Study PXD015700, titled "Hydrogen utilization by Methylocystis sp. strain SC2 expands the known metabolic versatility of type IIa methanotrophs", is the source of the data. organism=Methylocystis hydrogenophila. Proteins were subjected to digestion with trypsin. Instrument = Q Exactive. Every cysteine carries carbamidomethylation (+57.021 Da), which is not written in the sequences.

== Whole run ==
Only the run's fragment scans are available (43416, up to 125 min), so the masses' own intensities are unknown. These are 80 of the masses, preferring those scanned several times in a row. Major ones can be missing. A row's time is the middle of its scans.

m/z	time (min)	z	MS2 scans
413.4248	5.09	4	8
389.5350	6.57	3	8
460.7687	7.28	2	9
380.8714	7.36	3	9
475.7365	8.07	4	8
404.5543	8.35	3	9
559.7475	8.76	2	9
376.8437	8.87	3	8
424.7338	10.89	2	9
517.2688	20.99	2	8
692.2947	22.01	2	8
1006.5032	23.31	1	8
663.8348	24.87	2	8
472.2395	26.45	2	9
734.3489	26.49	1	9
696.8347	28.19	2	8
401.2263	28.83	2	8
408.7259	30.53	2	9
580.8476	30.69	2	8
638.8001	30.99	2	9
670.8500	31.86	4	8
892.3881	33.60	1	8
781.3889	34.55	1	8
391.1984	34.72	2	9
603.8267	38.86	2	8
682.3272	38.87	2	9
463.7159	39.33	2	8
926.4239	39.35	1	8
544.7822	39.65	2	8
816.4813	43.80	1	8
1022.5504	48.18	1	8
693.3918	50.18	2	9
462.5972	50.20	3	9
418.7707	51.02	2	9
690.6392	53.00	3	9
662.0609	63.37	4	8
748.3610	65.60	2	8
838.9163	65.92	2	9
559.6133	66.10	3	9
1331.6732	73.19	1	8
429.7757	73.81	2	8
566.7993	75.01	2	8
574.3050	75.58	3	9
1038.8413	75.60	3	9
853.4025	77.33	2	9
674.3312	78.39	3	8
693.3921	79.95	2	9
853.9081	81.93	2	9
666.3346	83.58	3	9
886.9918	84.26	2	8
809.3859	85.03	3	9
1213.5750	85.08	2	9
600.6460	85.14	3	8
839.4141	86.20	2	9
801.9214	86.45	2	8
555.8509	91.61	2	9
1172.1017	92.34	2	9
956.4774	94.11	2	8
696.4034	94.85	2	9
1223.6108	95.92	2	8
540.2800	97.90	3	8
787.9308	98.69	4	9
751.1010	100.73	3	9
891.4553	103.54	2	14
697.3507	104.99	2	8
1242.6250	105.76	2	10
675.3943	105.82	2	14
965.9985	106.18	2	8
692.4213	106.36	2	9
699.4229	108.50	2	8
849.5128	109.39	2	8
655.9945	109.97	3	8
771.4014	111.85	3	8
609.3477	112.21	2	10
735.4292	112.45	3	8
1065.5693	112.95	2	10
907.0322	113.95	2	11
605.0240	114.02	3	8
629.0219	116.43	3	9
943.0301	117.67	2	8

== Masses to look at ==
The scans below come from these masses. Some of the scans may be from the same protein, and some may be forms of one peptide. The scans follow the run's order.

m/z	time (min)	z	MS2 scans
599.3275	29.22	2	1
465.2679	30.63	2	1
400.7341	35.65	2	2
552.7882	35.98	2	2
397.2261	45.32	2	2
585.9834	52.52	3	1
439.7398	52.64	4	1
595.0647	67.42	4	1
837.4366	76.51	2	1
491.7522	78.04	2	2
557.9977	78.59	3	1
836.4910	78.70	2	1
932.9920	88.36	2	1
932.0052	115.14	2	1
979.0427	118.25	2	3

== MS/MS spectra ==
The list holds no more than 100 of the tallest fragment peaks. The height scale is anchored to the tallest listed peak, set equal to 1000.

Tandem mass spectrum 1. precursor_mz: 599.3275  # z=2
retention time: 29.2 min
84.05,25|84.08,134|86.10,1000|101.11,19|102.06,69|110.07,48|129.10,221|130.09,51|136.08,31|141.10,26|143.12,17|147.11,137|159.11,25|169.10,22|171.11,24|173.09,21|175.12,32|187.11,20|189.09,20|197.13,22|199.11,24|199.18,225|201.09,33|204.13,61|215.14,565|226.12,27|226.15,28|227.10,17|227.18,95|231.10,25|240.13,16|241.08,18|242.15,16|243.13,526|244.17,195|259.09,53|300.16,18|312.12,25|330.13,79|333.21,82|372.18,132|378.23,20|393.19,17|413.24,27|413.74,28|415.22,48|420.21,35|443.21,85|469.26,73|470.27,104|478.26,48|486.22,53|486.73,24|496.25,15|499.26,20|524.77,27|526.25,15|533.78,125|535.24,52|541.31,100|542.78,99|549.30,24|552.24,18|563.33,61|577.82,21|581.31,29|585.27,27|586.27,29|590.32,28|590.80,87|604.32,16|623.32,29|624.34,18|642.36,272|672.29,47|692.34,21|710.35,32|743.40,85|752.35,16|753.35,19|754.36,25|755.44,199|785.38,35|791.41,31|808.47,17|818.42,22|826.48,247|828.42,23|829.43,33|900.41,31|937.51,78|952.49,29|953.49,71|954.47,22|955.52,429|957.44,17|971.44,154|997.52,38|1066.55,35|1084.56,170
Peptide candidates:
1. IEEALTAHSVK, probability 99%
Protein: Ribosomal RNA small subunit methyltransferase I (rsmI, A0A3G8M2M5, Methylocystis rosea)
Peak identities:
| m/z | ion |
|---|---|
| 86.10 | imm L/I |
| 215.14 | a2 |
| 243.13 | b2 |
| 955.52 | y9 |
| 642.36 | y6 |
| 826.48 | y8 |
| 129.10 | y1-H2O |
| 755.44 | y7 |
| 1084.56 | y10 |
| 147.11 | y1 |
| 84.08 | imm K-NH3 |
| 372.18 | b3 |
| 533.78 | y10-H2O^2 |
| 470.27 | y4 |
| 541.31 | y5 |
| 443.21 | b4 |
| 333.21 | y3 |
| 330.13 | int. EEA |
| 937.51 | y9-H2O |
| 469.26 | y9-H2O^2 |
| 102.06 | imm E |
| 259.09 | int. EE |
| 130.09 | y1-NH3 |
| 415.22 | a4 |
| 478.26 | y9^2 |
| 110.07 | imm H |
| 1066.55 | y10-H2O |
| 201.09 | int. EA |
| 413.74 | y8^2 |
| 159.11 | int. SV-CO |
| 231.10 | int. EE-CO |
| 312.12 | int. EEA-H2O |
| 84.05 | imm E-H2O |
| 169.10 | int. SV-H2O |
| 173.09 | int. TA |
| 378.23 | y7^2 |
| 187.11 | int. SV |
| 101.11 | imm K |
| 241.08 | int. EE-H2O |
| 808.47 | y8-H2O |

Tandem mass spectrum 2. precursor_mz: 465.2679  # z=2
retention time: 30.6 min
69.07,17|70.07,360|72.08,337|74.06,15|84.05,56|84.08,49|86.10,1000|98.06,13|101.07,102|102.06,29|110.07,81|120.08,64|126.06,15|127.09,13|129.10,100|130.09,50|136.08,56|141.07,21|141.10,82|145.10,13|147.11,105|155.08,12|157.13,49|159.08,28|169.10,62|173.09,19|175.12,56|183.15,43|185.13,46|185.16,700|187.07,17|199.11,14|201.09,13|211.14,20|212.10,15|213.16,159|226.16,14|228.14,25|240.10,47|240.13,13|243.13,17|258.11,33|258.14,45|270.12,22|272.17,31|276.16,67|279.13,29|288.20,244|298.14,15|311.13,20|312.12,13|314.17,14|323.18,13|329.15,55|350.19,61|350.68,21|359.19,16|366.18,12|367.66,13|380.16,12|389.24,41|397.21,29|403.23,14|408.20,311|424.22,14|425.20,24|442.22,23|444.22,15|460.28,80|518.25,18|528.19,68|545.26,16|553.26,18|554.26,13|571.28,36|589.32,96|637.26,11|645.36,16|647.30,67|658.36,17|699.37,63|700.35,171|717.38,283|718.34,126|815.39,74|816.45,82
Peptide candidates:
1. LVQEALEK, probability 99%
Protein: Ribosomal RNA small subunit methyltransferase I (rsmI, A0A3G8M2M5, Methylocystis rosea)
Peak identities:
| m/z | ion |
|---|---|
| 86.10 | imm L/I |
| 185.16 | a2 |
| 72.08 | imm V |
| 717.38 | y6 |
| 700.35 | y6-NH3 |
| 213.16 | b2 |
| 147.11 | y1 |
| 101.07 | imm Q |
| 129.10 | y1-H2O |
| 589.32 | y5 |
| 816.45 | y7 |
| 460.28 | y4 |
| 276.16 | y2 |
| 699.37 | y6-H2O |
| 350.19 | y6-H2O^2 |
| 84.05 | imm E-H2O |
| 329.15 | int. QEA |
| 130.09 | y1-NH3 |
| 157.13 | int. AL-CO |
| 84.08 | imm K-NH3 |
| 240.10 | int. QE-H2O |
| 185.13 | int. AL |
| 258.14 | y2-H2O |
| 389.24 | y3 |
| 258.11 | int. QE |
| 102.06 | imm E |
| 228.14 | int. VQ |
| 311.13 | int. QEA-H2O |
| 173.09 | int. EA-CO |
| 243.13 | int. LE |
| 359.19 | y6^2 |
| 314.17 | int. EAL |
| 201.09 | int. EA |

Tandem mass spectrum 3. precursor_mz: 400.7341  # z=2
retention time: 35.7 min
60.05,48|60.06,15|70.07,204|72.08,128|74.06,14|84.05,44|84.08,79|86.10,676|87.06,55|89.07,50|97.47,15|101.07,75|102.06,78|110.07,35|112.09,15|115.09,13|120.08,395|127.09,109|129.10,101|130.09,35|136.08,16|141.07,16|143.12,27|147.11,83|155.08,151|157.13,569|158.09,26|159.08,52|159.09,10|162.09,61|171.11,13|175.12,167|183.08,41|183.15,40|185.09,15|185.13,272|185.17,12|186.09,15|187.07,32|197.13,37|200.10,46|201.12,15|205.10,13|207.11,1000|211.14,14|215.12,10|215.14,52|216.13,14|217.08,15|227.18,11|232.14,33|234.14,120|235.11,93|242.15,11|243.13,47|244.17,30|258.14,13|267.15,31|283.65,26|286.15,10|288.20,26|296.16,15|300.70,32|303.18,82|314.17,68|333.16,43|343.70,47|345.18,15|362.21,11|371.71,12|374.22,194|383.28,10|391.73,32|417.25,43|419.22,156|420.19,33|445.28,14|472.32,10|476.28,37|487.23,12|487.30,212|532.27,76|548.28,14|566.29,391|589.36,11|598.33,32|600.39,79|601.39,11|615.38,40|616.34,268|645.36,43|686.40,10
Peptide candidates:
1. ALELAAGR, probability 90%
Protein: Ribosomal RNA small subunit methyltransferase I (rsmI, A0A3G8M2M5, Methylocystis rosea)
Peak identities:
| m/z | ion |
|---|---|
| 86.10 | imm L/I |
| 157.13 | a2 |
| 185.13 | b2 |
| 616.34 | y6 |
| 487.30 | y5 |
| 374.22 | y4 |
| 175.12 | y1 |
| 303.18 | y3 |
| 102.06 | imm E |
| 314.17 | b3 |
| 200.10 | int. AAG |
| 84.05 | imm E-H2O |
| 232.14 | y2 |
| 391.73 | precursor-H2O^2 |
| 598.33 | y6-H2O |
| 158.09 | y1-NH3 |
| 112.09 | imm R-NH3 |
| 296.16 | b3-H2O |
| 215.12 | y2-NH3 |
| 286.15 | y3-NH3 |

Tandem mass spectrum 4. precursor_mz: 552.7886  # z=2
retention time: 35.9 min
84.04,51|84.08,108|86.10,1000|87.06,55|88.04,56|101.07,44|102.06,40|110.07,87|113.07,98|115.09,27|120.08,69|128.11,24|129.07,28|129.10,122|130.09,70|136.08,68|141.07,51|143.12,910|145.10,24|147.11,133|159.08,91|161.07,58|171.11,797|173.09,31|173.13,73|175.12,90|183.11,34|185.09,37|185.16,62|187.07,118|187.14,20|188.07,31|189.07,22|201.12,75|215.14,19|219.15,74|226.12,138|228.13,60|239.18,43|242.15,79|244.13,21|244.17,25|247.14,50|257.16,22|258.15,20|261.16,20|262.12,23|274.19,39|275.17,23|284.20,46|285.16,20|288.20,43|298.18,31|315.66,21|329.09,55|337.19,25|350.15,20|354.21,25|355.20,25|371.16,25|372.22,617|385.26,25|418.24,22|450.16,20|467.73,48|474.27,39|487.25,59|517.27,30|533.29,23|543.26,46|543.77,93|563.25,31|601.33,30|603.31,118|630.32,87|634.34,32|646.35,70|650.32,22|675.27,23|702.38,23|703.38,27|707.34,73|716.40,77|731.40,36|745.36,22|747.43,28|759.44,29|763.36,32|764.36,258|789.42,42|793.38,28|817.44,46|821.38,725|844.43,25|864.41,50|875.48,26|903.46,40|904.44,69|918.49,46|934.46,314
Peptide candidates: no confident match

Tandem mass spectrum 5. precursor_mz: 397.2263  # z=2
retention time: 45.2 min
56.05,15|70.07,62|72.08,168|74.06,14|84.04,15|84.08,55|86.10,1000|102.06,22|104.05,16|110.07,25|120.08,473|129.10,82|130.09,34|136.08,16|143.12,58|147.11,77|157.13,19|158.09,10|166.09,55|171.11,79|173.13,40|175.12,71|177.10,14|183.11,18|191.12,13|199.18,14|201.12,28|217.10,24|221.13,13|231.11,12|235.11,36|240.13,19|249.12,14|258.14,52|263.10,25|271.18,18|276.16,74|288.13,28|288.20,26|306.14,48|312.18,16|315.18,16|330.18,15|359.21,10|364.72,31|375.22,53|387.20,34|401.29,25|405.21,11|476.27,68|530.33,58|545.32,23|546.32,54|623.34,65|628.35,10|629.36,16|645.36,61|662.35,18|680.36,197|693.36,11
Peptide candidates:
1. LGFTVEK, probability 99%
Protein: a variant or close relative of Phenylalanine--tRNA ligase beta subunit (pheT, A0A3G8M413, Methylocystis rosea)
Peak identities:
| m/z | ion |
|---|---|
| 86.10 | imm L/I |
| 120.08 | imm F |
| 680.36 | y6 |
| 72.08 | imm V |
| 129.10 | y1-H2O |
| 171.11 | b2 |
| 147.11 | y1 |
| 276.16 | y2 |
| 476.27 | y4 |
| 623.34 | y5 |
| 143.12 | a2 |
| 84.08 | imm K-NH3 |
| 375.22 | y3 |
| 258.14 | y2-H2O |
| 306.14 | int. GFT |
| 173.13 | int. TV-CO |
| 130.09 | y1-NH3 |
| 288.13 | int. GFT-H2O |
| 201.12 | int. TV |
| 102.06 | imm E |
| 662.35 | y6-H2O |
| 183.11 | int. TV-H2O |
| 312.18 | y5^2 |
| 84.04 | imm E-H2O |
| 249.12 | int. FT |
| 74.06 | imm T |
| 221.13 | int. FT-CO |
| 231.11 | int. FT-H2O |
| 405.21 | int. GFTV |

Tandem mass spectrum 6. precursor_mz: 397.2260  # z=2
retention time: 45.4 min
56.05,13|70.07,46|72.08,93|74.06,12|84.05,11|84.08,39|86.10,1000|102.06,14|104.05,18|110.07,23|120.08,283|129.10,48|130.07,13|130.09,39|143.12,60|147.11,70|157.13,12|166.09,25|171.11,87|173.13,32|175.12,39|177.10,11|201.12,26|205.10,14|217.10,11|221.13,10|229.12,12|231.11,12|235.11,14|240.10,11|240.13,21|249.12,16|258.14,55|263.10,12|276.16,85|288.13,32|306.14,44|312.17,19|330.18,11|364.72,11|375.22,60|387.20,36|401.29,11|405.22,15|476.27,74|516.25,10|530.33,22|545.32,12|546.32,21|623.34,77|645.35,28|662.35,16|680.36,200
Same precursor as scan 5 and at about the same time. Shared peaks include that scan's b2, y1, y2, y3, y4, y5, y5^2 and y6.
Peptide candidates:
1. LGFTVEK, probability 99%
Protein: a variant or close relative of Phenylalanine--tRNA ligase beta subunit (pheT, A0A3G8M413, Methylocystis rosea)
Peak identities:
| m/z | ion |
|---|---|
| 86.10 | imm L/I |
| 120.08 | imm F |
| 680.36 | y6 |
| 72.08 | imm V |
| 171.11 | b2 |
| 276.16 | y2 |
| 623.34 | y5 |
| 476.27 | y4 |
| 147.11 | y1 |
| 375.22 | y3 |
| 143.12 | a2 |
| 258.14 | y2-H2O |
| 129.10 | y1-H2O |
| 306.14 | int. GFT |
| 130.09 | y1-NH3 |
| 84.08 | imm K-NH3 |
| 173.13 | int. TV-CO |
| 288.13 | int. GFT-H2O |
| 201.12 | int. TV |
| 312.17 | y5^2 |
| 662.35 | y6-H2O |
| 249.12 | int. FT |
| 405.22 | int. GFTV |
| 102.06 | imm E |
| 205.10 | int. GF |
| 229.12 | int. VE |
| 231.11 | int. FT-H2O |
| 74.06 | imm T |
| 177.10 | int. GF-CO |
| 84.05 | imm E-H2O |
| 221.13 | int. FT-CO |

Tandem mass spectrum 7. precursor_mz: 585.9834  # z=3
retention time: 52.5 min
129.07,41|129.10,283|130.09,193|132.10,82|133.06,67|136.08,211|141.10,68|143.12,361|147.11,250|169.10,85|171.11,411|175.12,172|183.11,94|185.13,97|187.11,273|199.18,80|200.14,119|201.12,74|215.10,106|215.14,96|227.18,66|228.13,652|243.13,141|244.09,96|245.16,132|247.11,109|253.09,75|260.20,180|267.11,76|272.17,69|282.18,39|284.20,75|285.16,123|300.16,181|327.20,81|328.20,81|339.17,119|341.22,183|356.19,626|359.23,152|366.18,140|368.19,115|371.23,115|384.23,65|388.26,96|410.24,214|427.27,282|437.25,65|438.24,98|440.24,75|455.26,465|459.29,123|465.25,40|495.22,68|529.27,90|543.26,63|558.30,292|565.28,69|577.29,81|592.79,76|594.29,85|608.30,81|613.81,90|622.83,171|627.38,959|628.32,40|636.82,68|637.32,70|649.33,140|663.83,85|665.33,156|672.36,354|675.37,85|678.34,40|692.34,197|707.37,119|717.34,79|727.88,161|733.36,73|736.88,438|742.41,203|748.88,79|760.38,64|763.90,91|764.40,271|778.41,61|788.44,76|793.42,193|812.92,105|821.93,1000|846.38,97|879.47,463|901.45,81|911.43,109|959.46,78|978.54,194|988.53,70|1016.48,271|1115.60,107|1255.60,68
Peptide candidates:
1. IGLEVEHVHDPAAQLK, probability 99%
Protein: a variant or close relative of Phenylalanine--tRNA ligase beta subunit (pheT, A0A3G8M413, Methylocystis rosea)
Peak identities:
| m/z | ion |
|---|---|
| 821.93 | y15^2 |
| 627.38 | y6 |
| 879.47 | y8 |
| 736.88 | y13^2 |
| 171.11 | b2 |
| 143.12 | a2 |
| 672.36 | y12^2 |
| 558.30 | y10^2 |
| 129.10 | y1-H2O |
| 147.11 | y1 |
| 742.41 | y7 |
| 978.54 | y9 |
| 793.42 | y14^2 |
| 130.09 | y1-NH3 |
| 300.16 | int. GLE |
| 260.20 | y2 |
| 622.83 | y11^2 |
| 727.88 | y13-H2O^2 |
| 243.13 | int. LE |
| 366.18 | int. VEH |
| 649.33 | b12^2 |
| 459.29 | y4 |
| 368.19 | int. PAAQ |
| 371.23 | y3-NH3 |
| 1115.60 | y10 |
| 812.92 | y15-H2O^2 |
| 215.14 | int. LE-CO |
| 388.26 | y3 |
| 613.81 | b11^2 |
| 169.10 | int. PA |
| 748.88 | b14^2 |
| 267.11 | int. EH |
| 253.09 | int. HD |
| 440.24 | y8^2 |
| 284.20 | b3 |
| 565.28 | b10^2 |
| 495.22 | int. EVEH |
| 141.10 | int. PA-CO |
| 384.23 | int. AAQL |
| 778.41 | b7 |
| 465.25 | int. VEHV |

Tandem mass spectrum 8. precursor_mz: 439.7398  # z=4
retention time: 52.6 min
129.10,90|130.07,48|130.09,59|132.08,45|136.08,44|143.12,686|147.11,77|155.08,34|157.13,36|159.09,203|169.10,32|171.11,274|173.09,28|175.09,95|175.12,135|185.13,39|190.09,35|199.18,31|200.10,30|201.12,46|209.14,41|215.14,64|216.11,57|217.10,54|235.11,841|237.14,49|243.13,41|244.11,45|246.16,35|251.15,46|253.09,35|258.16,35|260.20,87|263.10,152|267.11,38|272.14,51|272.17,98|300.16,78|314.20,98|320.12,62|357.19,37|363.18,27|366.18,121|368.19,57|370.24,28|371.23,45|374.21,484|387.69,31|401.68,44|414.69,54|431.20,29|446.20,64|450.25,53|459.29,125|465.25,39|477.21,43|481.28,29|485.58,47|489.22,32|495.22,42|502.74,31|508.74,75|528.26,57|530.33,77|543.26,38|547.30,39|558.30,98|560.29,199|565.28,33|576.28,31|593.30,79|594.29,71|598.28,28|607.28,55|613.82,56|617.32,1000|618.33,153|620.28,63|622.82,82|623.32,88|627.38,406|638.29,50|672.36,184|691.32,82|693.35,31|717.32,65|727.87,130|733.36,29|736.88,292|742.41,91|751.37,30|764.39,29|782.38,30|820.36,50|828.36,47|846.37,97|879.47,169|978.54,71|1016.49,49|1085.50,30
Same neutral mass as scan 7, in a different charge state and at about the same time. Shared peaks include that scan's y6, y7, y8, y9, y10^2, y11^2, y12^2 and y13^2.
Peptide candidates:
1. IGLEVEHVHDPAAQLK, probability 99%
Protein: a variant or close relative of Phenylalanine--tRNA ligase beta subunit (pheT, A0A3G8M413, Methylocystis rosea)
Peak identities:
| m/z | ion |
|---|---|
| 143.12 | a2 |
| 627.38 | y6 |
| 736.88 | y13^2 |
| 171.11 | b2 |
| 672.36 | y12^2 |
| 879.47 | y8 |
| 727.87 | y13-H2O^2 |
| 459.29 | y4 |
| 366.18 | int. VEH |
| 314.20 | y6^2 |
| 558.30 | y10^2 |
| 742.41 | y7 |
| 129.10 | y1-H2O |
| 623.32 | y11^2 M+1 |
| 260.20 | y2 |
| 622.82 | y11^2 |
| 300.16 | int. GLE |
| 530.33 | y5 |
| 147.11 | y1 |
| 978.54 | y9 |
| 130.09 | y1-NH3 |
| 368.19 | int. PAAQ |
| 371.23 | y3-NH3 |
| 495.22 | int. EVEH |
| 465.25 | int. VEHV |
| 565.28 | b10^2 |
| 489.22 | int. HVHD |
| 481.28 | int. PAAQL |
| 370.24 | y3-H2O |

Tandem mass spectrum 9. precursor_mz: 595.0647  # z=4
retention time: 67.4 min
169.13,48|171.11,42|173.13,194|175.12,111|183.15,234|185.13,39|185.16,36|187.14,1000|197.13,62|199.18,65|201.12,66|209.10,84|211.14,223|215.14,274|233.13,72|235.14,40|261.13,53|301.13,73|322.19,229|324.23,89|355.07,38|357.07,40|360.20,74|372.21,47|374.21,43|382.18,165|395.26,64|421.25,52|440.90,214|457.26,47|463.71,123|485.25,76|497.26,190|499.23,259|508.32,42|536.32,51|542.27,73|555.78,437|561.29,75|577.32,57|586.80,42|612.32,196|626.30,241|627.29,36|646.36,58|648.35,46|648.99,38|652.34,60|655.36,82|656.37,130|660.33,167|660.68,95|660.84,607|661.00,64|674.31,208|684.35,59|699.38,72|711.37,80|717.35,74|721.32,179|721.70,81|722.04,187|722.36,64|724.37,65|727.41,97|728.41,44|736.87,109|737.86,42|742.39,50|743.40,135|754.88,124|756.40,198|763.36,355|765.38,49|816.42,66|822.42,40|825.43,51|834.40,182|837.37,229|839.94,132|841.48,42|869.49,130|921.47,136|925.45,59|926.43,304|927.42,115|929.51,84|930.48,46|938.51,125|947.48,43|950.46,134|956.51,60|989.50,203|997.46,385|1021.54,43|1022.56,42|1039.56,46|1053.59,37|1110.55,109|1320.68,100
Peptide candidates:
1. TLLAHYGISTPLIAYHEHNAR, probability 99%
Protein: Ribosomal RNA small subunit methyltransferase I (rsmI, A0A3G8M2M5, Methylocystis rosea)
Peak identities:
| m/z | ion |
|---|---|
| 187.14 | a2 |
| 660.84 | y11^2 |
| 555.78 | y9^2 |
| 997.46 | y8 |
| 763.36 | y6 |
| 926.43 | y7 |
| 215.14 | b2 |
| 499.23 | y8^2 |
| 626.30 | y5 |
| 183.15 | int. PL-CO |
| 322.19 | int. LAH |
| 211.14 | int. PL |
| 440.90 | y11^3 |
| 756.40 | b7 |
| 612.32 | y10^2 |
| 173.13 | int. IS-CO |
| 497.26 | y4 |
| 722.04 | y19^3 M+1 |
| 660.33 | y17^3 |
| 382.18 | y6^2 |
| 921.47 | y16^2 |
| 839.94 | y15^2 |
| 869.49 | b8 |
| 938.51 | b9-H2O |
| 754.88 | y13^2 |
| 463.71 | y7^2 |
| 175.12 | y1 |
| 1110.55 | y9 |
| 1320.68 | y11 |
| 324.23 | int. PLI |
| 209.10 | int. AH |
| 721.70 | y19^3 |
| 711.37 | y12^2 |
| 485.25 | int. LAHY |
| 360.20 | y3 |
| 301.13 | int. HY |
| 699.38 | b6 |
| 201.12 | int. IS |
| 395.26 | int. PLIA |
| 197.13 | b2-H2O |
| 956.51 | b9 |
| 652.34 | y11-NH3^2 |
| 536.32 | b5 |
| 1039.56 | b10-H2O |
| 728.41 | a7 |
| 508.32 | a5 |
| 171.11 | int. GI |
| 185.13 | int. LA |

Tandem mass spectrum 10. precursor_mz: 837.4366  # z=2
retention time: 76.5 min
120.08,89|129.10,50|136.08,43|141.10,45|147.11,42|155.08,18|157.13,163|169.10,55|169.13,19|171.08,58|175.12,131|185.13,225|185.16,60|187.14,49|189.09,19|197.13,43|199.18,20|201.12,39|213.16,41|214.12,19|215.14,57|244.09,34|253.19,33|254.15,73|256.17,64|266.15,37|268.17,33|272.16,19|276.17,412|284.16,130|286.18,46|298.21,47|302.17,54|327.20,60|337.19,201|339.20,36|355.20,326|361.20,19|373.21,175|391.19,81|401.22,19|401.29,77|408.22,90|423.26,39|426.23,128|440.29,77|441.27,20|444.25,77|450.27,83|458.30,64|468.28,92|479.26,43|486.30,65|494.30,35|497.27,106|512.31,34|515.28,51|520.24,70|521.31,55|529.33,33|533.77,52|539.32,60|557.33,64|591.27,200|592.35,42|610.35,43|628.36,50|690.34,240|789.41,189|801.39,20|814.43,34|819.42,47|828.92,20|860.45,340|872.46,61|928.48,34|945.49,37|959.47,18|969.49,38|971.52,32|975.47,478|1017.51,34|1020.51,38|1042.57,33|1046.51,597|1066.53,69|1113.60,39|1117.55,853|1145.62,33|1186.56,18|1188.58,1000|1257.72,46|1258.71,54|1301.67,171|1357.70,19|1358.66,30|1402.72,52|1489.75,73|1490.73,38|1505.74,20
Peptide candidates:
1. ALSTLAAADAVVAEDTR, probability 99%
Protein: Ribosomal RNA small subunit methyltransferase I (rsmI, A0A3G8M2M5, Methylocystis rosea)
Peak identities:
| m/z | ion |
|---|---|
| 1188.58 | y12 |
| 1117.55 | y11 |
| 1046.51 | y10 |
| 975.47 | y9 |
| 276.17 | y2 |
| 860.45 | y8 |
| 355.20 | b4-H2O |
| 690.34 | y6 |
| 185.13 | b2 |
| 591.27 | y5 |
| 789.41 | y7 |
| 373.21 | b4 |
| 1301.67 | y13 |
| 157.13 | a2 |
| 175.12 | y1 |
| 284.16 | int. LST-H2O |
| 468.28 | b5-H2O |
| 391.19 | y3 |
| 1489.75 | y15 |
| 254.15 | b3-H2O |
| 520.24 | y4 |
| 486.30 | b5 |
| 458.30 | a5 |
| 256.17 | int. LAA |
| 557.33 | b6 |
| 539.32 | b6-H2O |
| 327.20 | int. LAAA |
| 171.08 | int. ST-H2O |
| 215.14 | int. TL |
| 302.17 | int. LST |
| 1402.72 | y14 |
| 628.36 | b7 |
| 187.14 | int. TL-CO |
| 286.18 | int. TLA |
| 610.35 | b7-H2O |
| 197.13 | int. TL-H2O |
| 201.12 | int. LS |
| 814.43 | b9 |
| 268.17 | int. TLA-H2O |
| 529.33 | a6 |
| 828.92 | precursor-NH3^2 |
| 214.12 | int. AAA |
| 272.16 | b3 |
| 189.09 | int. ST |

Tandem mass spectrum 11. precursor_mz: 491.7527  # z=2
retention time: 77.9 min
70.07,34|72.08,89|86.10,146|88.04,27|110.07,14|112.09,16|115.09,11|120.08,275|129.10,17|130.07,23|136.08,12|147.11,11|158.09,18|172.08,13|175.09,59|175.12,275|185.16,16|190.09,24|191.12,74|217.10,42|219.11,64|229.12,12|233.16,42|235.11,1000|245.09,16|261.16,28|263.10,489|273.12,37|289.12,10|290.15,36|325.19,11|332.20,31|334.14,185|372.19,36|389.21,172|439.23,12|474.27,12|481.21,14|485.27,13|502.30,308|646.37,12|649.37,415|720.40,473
Peptide candidates:
1. DFAFIVDR, probability 60%
2. DFAFLVDR, probability 35%
Protein: Phenylalanine--tRNA ligase beta subunit (pheT, A0A3G8M413, Methylocystis rosea)
Peak identities under the best match:
| m/z | ion |
|---|---|
| 235.11 | a2 |
| 263.10 | b2 |
| 720.40 | y6 |
| 649.37 | y5 |
| 502.30 | y4 |
| 175.12 | y1 |
| 120.08 | imm F |
| 334.14 | b3 |
| 389.21 | y3 |
| 86.10 | imm L/I |
| 72.08 | imm V |
| 191.12 | int. FA-CO |
| 219.11 | int. FA |
| 233.16 | int. FI-CO |
| 273.12 | y2-NH3 |
| 372.19 | y3-NH3 |
| 290.15 | y2 |
| 332.20 | int. AFI |
| 261.16 | int. FI |
| 88.04 | a1 |
| 158.09 | y1-NH3 |
| 245.09 | b2-H2O |
| 112.09 | imm R-NH3 |
| 481.21 | b4 |
| 485.27 | y4-NH3 |
| 325.19 | y5^2 |

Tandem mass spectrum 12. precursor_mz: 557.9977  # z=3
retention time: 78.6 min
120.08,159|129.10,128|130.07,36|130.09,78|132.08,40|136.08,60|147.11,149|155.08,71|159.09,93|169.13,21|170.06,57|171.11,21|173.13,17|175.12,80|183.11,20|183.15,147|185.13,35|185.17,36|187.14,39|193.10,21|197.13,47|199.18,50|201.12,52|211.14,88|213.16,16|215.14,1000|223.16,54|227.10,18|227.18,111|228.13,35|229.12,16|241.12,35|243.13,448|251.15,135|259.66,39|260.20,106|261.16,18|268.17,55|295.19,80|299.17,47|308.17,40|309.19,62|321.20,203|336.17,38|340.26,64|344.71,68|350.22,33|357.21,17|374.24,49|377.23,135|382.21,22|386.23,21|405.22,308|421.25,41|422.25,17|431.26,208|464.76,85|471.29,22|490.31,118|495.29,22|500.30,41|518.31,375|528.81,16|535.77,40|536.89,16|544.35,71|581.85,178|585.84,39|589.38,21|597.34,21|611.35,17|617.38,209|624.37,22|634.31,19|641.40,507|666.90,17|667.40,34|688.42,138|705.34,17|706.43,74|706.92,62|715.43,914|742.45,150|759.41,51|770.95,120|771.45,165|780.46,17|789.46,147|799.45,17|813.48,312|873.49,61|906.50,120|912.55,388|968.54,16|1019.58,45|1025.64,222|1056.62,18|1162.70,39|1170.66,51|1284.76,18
Peptide candidates:
1. IEPGLHLVATPIGNLK, probability 99%
Protein: Ribosomal RNA small subunit methyltransferase I (rsmI, A0A3G8M2M5, Methylocystis rosea)
Peak identities:
| m/z | ion |
|---|---|
| 215.14 | a2 |
| 715.43 | y14^2 |
| 641.40 | y6 |
| 243.13 | b2 |
| 912.55 | y9 |
| 518.31 | int. PGLHL |
| 813.48 | y8 |
| 405.22 | int. PGLH |
| 1025.64 | y10 |
| 617.38 | int. PGLHLV |
| 431.26 | y4 |
| 321.20 | y6^2 |
| 581.85 | y11^2 |
| 771.45 | y15-H2O^2 M+1 |
| 742.45 | y7 |
| 147.11 | y1 |
| 183.15 | int. PI-CO |
| 251.15 | int. LH |
| 129.10 | y1-H2O |
| 770.95 | y15-H2O^2 |
| 260.20 | y2 |
| 211.14 | int. PI |
| 130.09 | y1-NH3 |
| 155.08 | int. PG |
| 544.35 | y5 |
| 706.92 | y14-NH3^2 |
| 268.17 | int. PGL |
| 223.16 | int. LH-CO |
| 374.24 | y3 |
| 421.25 | b8-H2O^2 |
| 308.17 | int. GLH |
| 1162.70 | y11 |
| 185.17 | int. LV-CO |
| 228.13 | int. NL |
| 350.22 | int. HLV |
| 624.37 | y6-NH3 |
| 382.21 | int. PIGN |
| 495.29 | int. PIGNL |
| 171.11 | int. GL |
| 227.10 | int. EP |
| 666.90 | y13^2 |
| 357.21 | y3-NH3 |
| 213.16 | int. LV |

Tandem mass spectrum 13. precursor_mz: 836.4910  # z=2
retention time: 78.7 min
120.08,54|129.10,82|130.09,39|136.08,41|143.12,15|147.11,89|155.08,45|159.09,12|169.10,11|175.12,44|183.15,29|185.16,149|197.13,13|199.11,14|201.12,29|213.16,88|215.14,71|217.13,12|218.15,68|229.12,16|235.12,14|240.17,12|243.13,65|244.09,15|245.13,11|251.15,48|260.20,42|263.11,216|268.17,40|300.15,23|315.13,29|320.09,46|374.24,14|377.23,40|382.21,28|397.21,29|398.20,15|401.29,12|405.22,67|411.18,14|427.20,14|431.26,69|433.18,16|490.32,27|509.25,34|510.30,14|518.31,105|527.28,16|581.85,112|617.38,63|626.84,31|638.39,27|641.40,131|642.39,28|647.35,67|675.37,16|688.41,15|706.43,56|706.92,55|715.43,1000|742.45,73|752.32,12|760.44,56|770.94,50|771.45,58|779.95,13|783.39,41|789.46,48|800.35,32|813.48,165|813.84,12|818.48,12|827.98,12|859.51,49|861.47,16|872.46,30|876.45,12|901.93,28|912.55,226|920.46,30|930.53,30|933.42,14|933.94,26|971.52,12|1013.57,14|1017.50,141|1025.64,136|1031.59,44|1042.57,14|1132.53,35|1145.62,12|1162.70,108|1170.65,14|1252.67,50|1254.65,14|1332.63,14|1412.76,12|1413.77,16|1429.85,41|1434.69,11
Same neutral mass as scan 12, in a different charge state and at about the same time. Shared peaks include that scan's y6, y7, y8, y9, y10, y11, y11^2 and y14^2.
Peptide candidates:
1. IEPGLHLVATPIGNLK, probability 99%
Protein: Ribosomal RNA small subunit methyltransferase I (rsmI, A0A3G8M2M5, Methylocystis rosea)
Peak identities:
| m/z | ion |
|---|---|
| 715.43 | y14^2 |
| 912.55 | y9 |
| 813.48 | y8 |
| 185.16 | int. LV-CO |
| 1025.64 | y10 |
| 641.40 | y6 |
| 581.85 | y11^2 |
| 1162.70 | y11 |
| 518.31 | int. PGLHL |
| 147.11 | y1 |
| 213.16 | int. LV |
| 129.10 | y1-H2O |
| 742.45 | y7 |
| 215.14 | a2 |
| 431.26 | y4 |
| 405.22 | int. PGLH |
| 647.35 | b6 |
| 243.13 | b2 |
| 617.38 | int. PGLHLV |
| 760.44 | b7 |
| 706.43 | y14-H2O^2 |
| 706.92 | y14-NH3^2 |
| 770.94 | y15-H2O^2 |
| 859.51 | b8 |
| 251.15 | int. LH |
| 155.08 | int. PG |
| 1031.59 | b10 |
| 260.20 | y2 |
| 1429.85 | y14 |
| 268.17 | int. PGL |
| 130.09 | y1-NH3 |
| 930.53 | b9 |
| 397.21 | b4 |
| 382.21 | int. PIGN |
| 638.39 | y12^2 |
| 374.24 | y3 |
| 510.30 | b5 |
| 1013.57 | b10-H2O |
| 199.11 | int. TP |
| 779.95 | y15^2 |
| 827.98 | precursor-NH3^2 |

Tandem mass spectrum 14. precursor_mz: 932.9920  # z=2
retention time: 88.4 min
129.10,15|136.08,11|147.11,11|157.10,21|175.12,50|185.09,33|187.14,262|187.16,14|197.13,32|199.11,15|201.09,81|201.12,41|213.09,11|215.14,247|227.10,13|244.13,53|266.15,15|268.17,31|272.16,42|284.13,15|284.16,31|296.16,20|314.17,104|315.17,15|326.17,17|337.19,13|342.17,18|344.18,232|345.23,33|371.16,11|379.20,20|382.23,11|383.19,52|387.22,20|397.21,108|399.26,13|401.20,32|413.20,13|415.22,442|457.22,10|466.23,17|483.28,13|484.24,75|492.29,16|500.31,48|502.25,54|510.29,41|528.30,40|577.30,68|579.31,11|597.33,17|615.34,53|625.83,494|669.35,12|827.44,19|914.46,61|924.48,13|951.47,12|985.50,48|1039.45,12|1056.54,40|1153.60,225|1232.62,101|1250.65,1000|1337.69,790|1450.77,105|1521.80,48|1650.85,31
Peptide candidates:
1. TIEALSPPAASYTAFGLR, probability 99%
Protein: Ribosomal RNA small subunit methyltransferase I (rsmI, A0A3G8M2M5, Methylocystis rosea)
Peak identities:
| m/z | ion |
|---|---|
| 1250.65 | y12 |
| 1337.69 | y13 |
| 625.83 | y12^2 |
| 415.22 | b4 |
| 187.14 | a2 |
| 215.14 | b2 |
| 344.18 | b3 |
| 1153.60 | y11 |
| 397.21 | b4-H2O |
| 1450.77 | y14 |
| 314.17 | int. IEA |
| 201.09 | int. EA |
| 577.30 | y11^2 |
| 615.34 | b6 |
| 175.12 | y1 |
| 1521.80 | y15 |
| 985.50 | y9 |
| 500.31 | a5 |
| 272.16 | int. ALS |
| 201.12 | int. LS |
| 510.29 | b5-H2O |
| 528.30 | b5 |
| 345.23 | y3 |
| 185.09 | int. SP |
| 197.13 | b2-H2O |
| 401.20 | int. EALS |
| 1650.85 | y16 |
| 157.10 | int. SP-CO |
| 387.22 | a4 |
| 296.16 | int. IEA-H2O |
| 827.44 | y7 |
| 326.17 | b3-H2O |
| 597.33 | b6-H2O |
| 492.29 | y4 |
| 266.15 | int. PPA |
| 337.19 | int. PPAA |
| 924.48 | precursor-NH3^2 |
| 136.08 | imm Y |

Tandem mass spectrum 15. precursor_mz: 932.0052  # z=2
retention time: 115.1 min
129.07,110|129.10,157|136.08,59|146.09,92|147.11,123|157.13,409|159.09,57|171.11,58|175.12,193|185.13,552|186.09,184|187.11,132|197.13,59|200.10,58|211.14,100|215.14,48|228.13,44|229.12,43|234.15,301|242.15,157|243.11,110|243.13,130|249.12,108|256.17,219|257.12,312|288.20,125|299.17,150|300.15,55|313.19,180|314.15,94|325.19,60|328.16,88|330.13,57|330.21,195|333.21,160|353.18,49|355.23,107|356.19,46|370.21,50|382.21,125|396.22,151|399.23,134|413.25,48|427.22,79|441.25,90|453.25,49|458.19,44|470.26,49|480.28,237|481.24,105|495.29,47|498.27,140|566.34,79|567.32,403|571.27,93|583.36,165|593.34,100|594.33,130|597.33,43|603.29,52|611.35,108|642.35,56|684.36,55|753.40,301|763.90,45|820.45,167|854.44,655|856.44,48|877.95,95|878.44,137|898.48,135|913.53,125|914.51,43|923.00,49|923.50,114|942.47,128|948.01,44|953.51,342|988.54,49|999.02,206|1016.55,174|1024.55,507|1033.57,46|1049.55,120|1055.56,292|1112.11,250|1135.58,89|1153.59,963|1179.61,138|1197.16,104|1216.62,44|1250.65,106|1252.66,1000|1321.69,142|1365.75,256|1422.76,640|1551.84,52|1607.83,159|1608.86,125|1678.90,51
Peptide candidates:
1. ALAGQGLVEAVTWSFVSK, probability 99%
Protein: Phenylalanine--tRNA ligase beta subunit (pheT, A0A3G8M413, Methylocystis rosea)
Peak identities:
| m/z | ion |
|---|---|
| 1252.66 | y11 |
| 1153.59 | y10 |
| 854.44 | y7 |
| 1422.76 | y13 |
| 185.13 | b2 |
| 1024.55 | y9 |
| 157.13 | a2 |
| 567.32 | y5 |
| 953.51 | y8 |
| 257.12 | int. AGQ |
| 753.40 | y6 |
| 234.15 | y2 |
| 1365.75 | y12 |
| 480.28 | y4 |
| 256.17 | b3 |
| 186.09 | int. GQ |
| 313.19 | b4 |
| 583.36 | a7 |
| 333.21 | y3 |
| 1607.83 | y15 |
| 242.15 | int. LAG |
| 129.10 | y1-H2O |
| 299.17 | int. QGL |
| 498.27 | b6 |
| 187.11 | int. VS |
| 594.33 | b7-NH3 |
| 147.11 | y1 |
| 923.50 | precursor-NH3^2 |
| 129.07 | int. AG |
| 243.11 | int. GQG |
| 611.35 | b7 |
| 481.24 | b6-NH3 |
| 593.34 | b7-H2O |
| 314.15 | int. AGQG |
| 441.25 | b5 |
| 1135.58 | y10-H2O |
| 171.11 | int. GL |
| 159.09 | imm W |
| 300.15 | int. VEA |
| 1678.90 | y16 |
| 370.21 | int. LAGQ |
| 923.00 | precursor-H2O^2 |
| 413.25 | a5 |
| 356.19 | int. GQGL |
| 229.12 | int. VE |

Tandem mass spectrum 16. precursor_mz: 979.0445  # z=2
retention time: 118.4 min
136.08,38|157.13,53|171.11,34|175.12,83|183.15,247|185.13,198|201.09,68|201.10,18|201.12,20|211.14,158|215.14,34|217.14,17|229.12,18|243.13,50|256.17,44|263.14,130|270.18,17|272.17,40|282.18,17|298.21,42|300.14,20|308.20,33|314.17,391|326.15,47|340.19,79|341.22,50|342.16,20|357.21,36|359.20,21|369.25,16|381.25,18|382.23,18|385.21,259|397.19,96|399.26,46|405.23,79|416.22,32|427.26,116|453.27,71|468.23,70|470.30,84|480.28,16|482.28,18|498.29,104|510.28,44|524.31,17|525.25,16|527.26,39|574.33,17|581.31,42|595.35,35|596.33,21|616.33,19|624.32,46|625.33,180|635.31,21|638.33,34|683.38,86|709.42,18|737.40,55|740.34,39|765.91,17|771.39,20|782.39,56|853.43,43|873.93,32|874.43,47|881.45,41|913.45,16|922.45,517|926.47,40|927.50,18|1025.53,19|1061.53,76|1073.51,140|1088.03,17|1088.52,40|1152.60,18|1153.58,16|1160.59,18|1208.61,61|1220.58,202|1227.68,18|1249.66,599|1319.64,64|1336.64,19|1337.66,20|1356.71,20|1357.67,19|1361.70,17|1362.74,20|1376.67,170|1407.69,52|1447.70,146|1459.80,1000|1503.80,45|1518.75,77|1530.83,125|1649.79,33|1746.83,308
Peptide candidates:
1. LAELAPIPGTLVFFESPR, probability 99%
Protein: Ribosomal RNA small subunit methyltransferase I (rsmI, A0A3G8M2M5, Methylocystis rosea)
Peak identities:
| m/z | ion |
|---|---|
| 1459.80 | y13 |
| 1249.66 | y11 |
| 314.17 | b3 |
| 385.21 | int. AELA |
| 185.13 | b2 |
| 625.33 | y11^2 |
| 1530.83 | y14 |
| 427.26 | b4 |
| 498.29 | b5 |
| 470.30 | a5 |
| 175.12 | y1 |
| 782.39 | y6 |
| 157.13 | a2 |
| 399.26 | a4 |
| 881.45 | y7 |
| 272.17 | y2 |
| 595.35 | b6 |
| 308.20 | int. PIP |
| 359.20 | y3 |
| 635.31 | y5 |
| 1362.74 | y12 |
| 616.33 | y11-H2O^2 |
| 1152.60 | y10 |
| 282.18 | int. LAP |
| 765.91 | y14^2 |
| 480.28 | b5-H2O |

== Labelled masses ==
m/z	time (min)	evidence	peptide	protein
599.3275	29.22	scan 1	IEEALTAHSVK	rsmI
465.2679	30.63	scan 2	LVQEALEK	rsmI
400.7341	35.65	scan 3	ALELAAGR	rsmI
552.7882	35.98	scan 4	not assigned	-
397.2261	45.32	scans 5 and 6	LGFTVEK	a variant or close relative of pheT
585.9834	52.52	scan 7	IGLEVEHVHDPAAQLK	a variant or close relative of pheT
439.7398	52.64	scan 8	IGLEVEHVHDPAAQLK	a variant or close relative of pheT
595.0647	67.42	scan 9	TLLAHYGISTPLIAYHEHNAR	rsmI
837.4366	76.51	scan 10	ALSTLAAADAVVAEDTR	rsmI
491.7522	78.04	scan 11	DFAFIVDR (I or L uncertain)	pheT
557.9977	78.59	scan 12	IEPGLHLVATPIGNLK	rsmI
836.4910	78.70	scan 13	IEPGLHLVATPIGNLK	rsmI
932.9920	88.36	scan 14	TIEALSPPAASYTAFGLR	rsmI
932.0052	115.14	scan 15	ALAGQGLVEAVTWSFVSK	pheT
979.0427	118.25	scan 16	LAELAPIPGTLVFFESPR	rsmI

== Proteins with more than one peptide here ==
- Scans 1, 2, 3, 9, 10, 12, 13, 14 and 16: 8 peptides of Ribosomal RNA small subunit methyltransferase I (rsmI, A0A3G8M2M5, Methylocystis rosea). These scans cover residues 2-19, 25-40, 46-62, 66-86, 120-127, 171-188, 264-274 and 295-302 of its 304 residues.
- Scans 5, 6, 7, 8, 11 and 15: 4 peptides of Phenylalanine--tRNA ligase beta subunit (pheT, A0A3G8M413, Methylocystis rosea) or of its close relatives.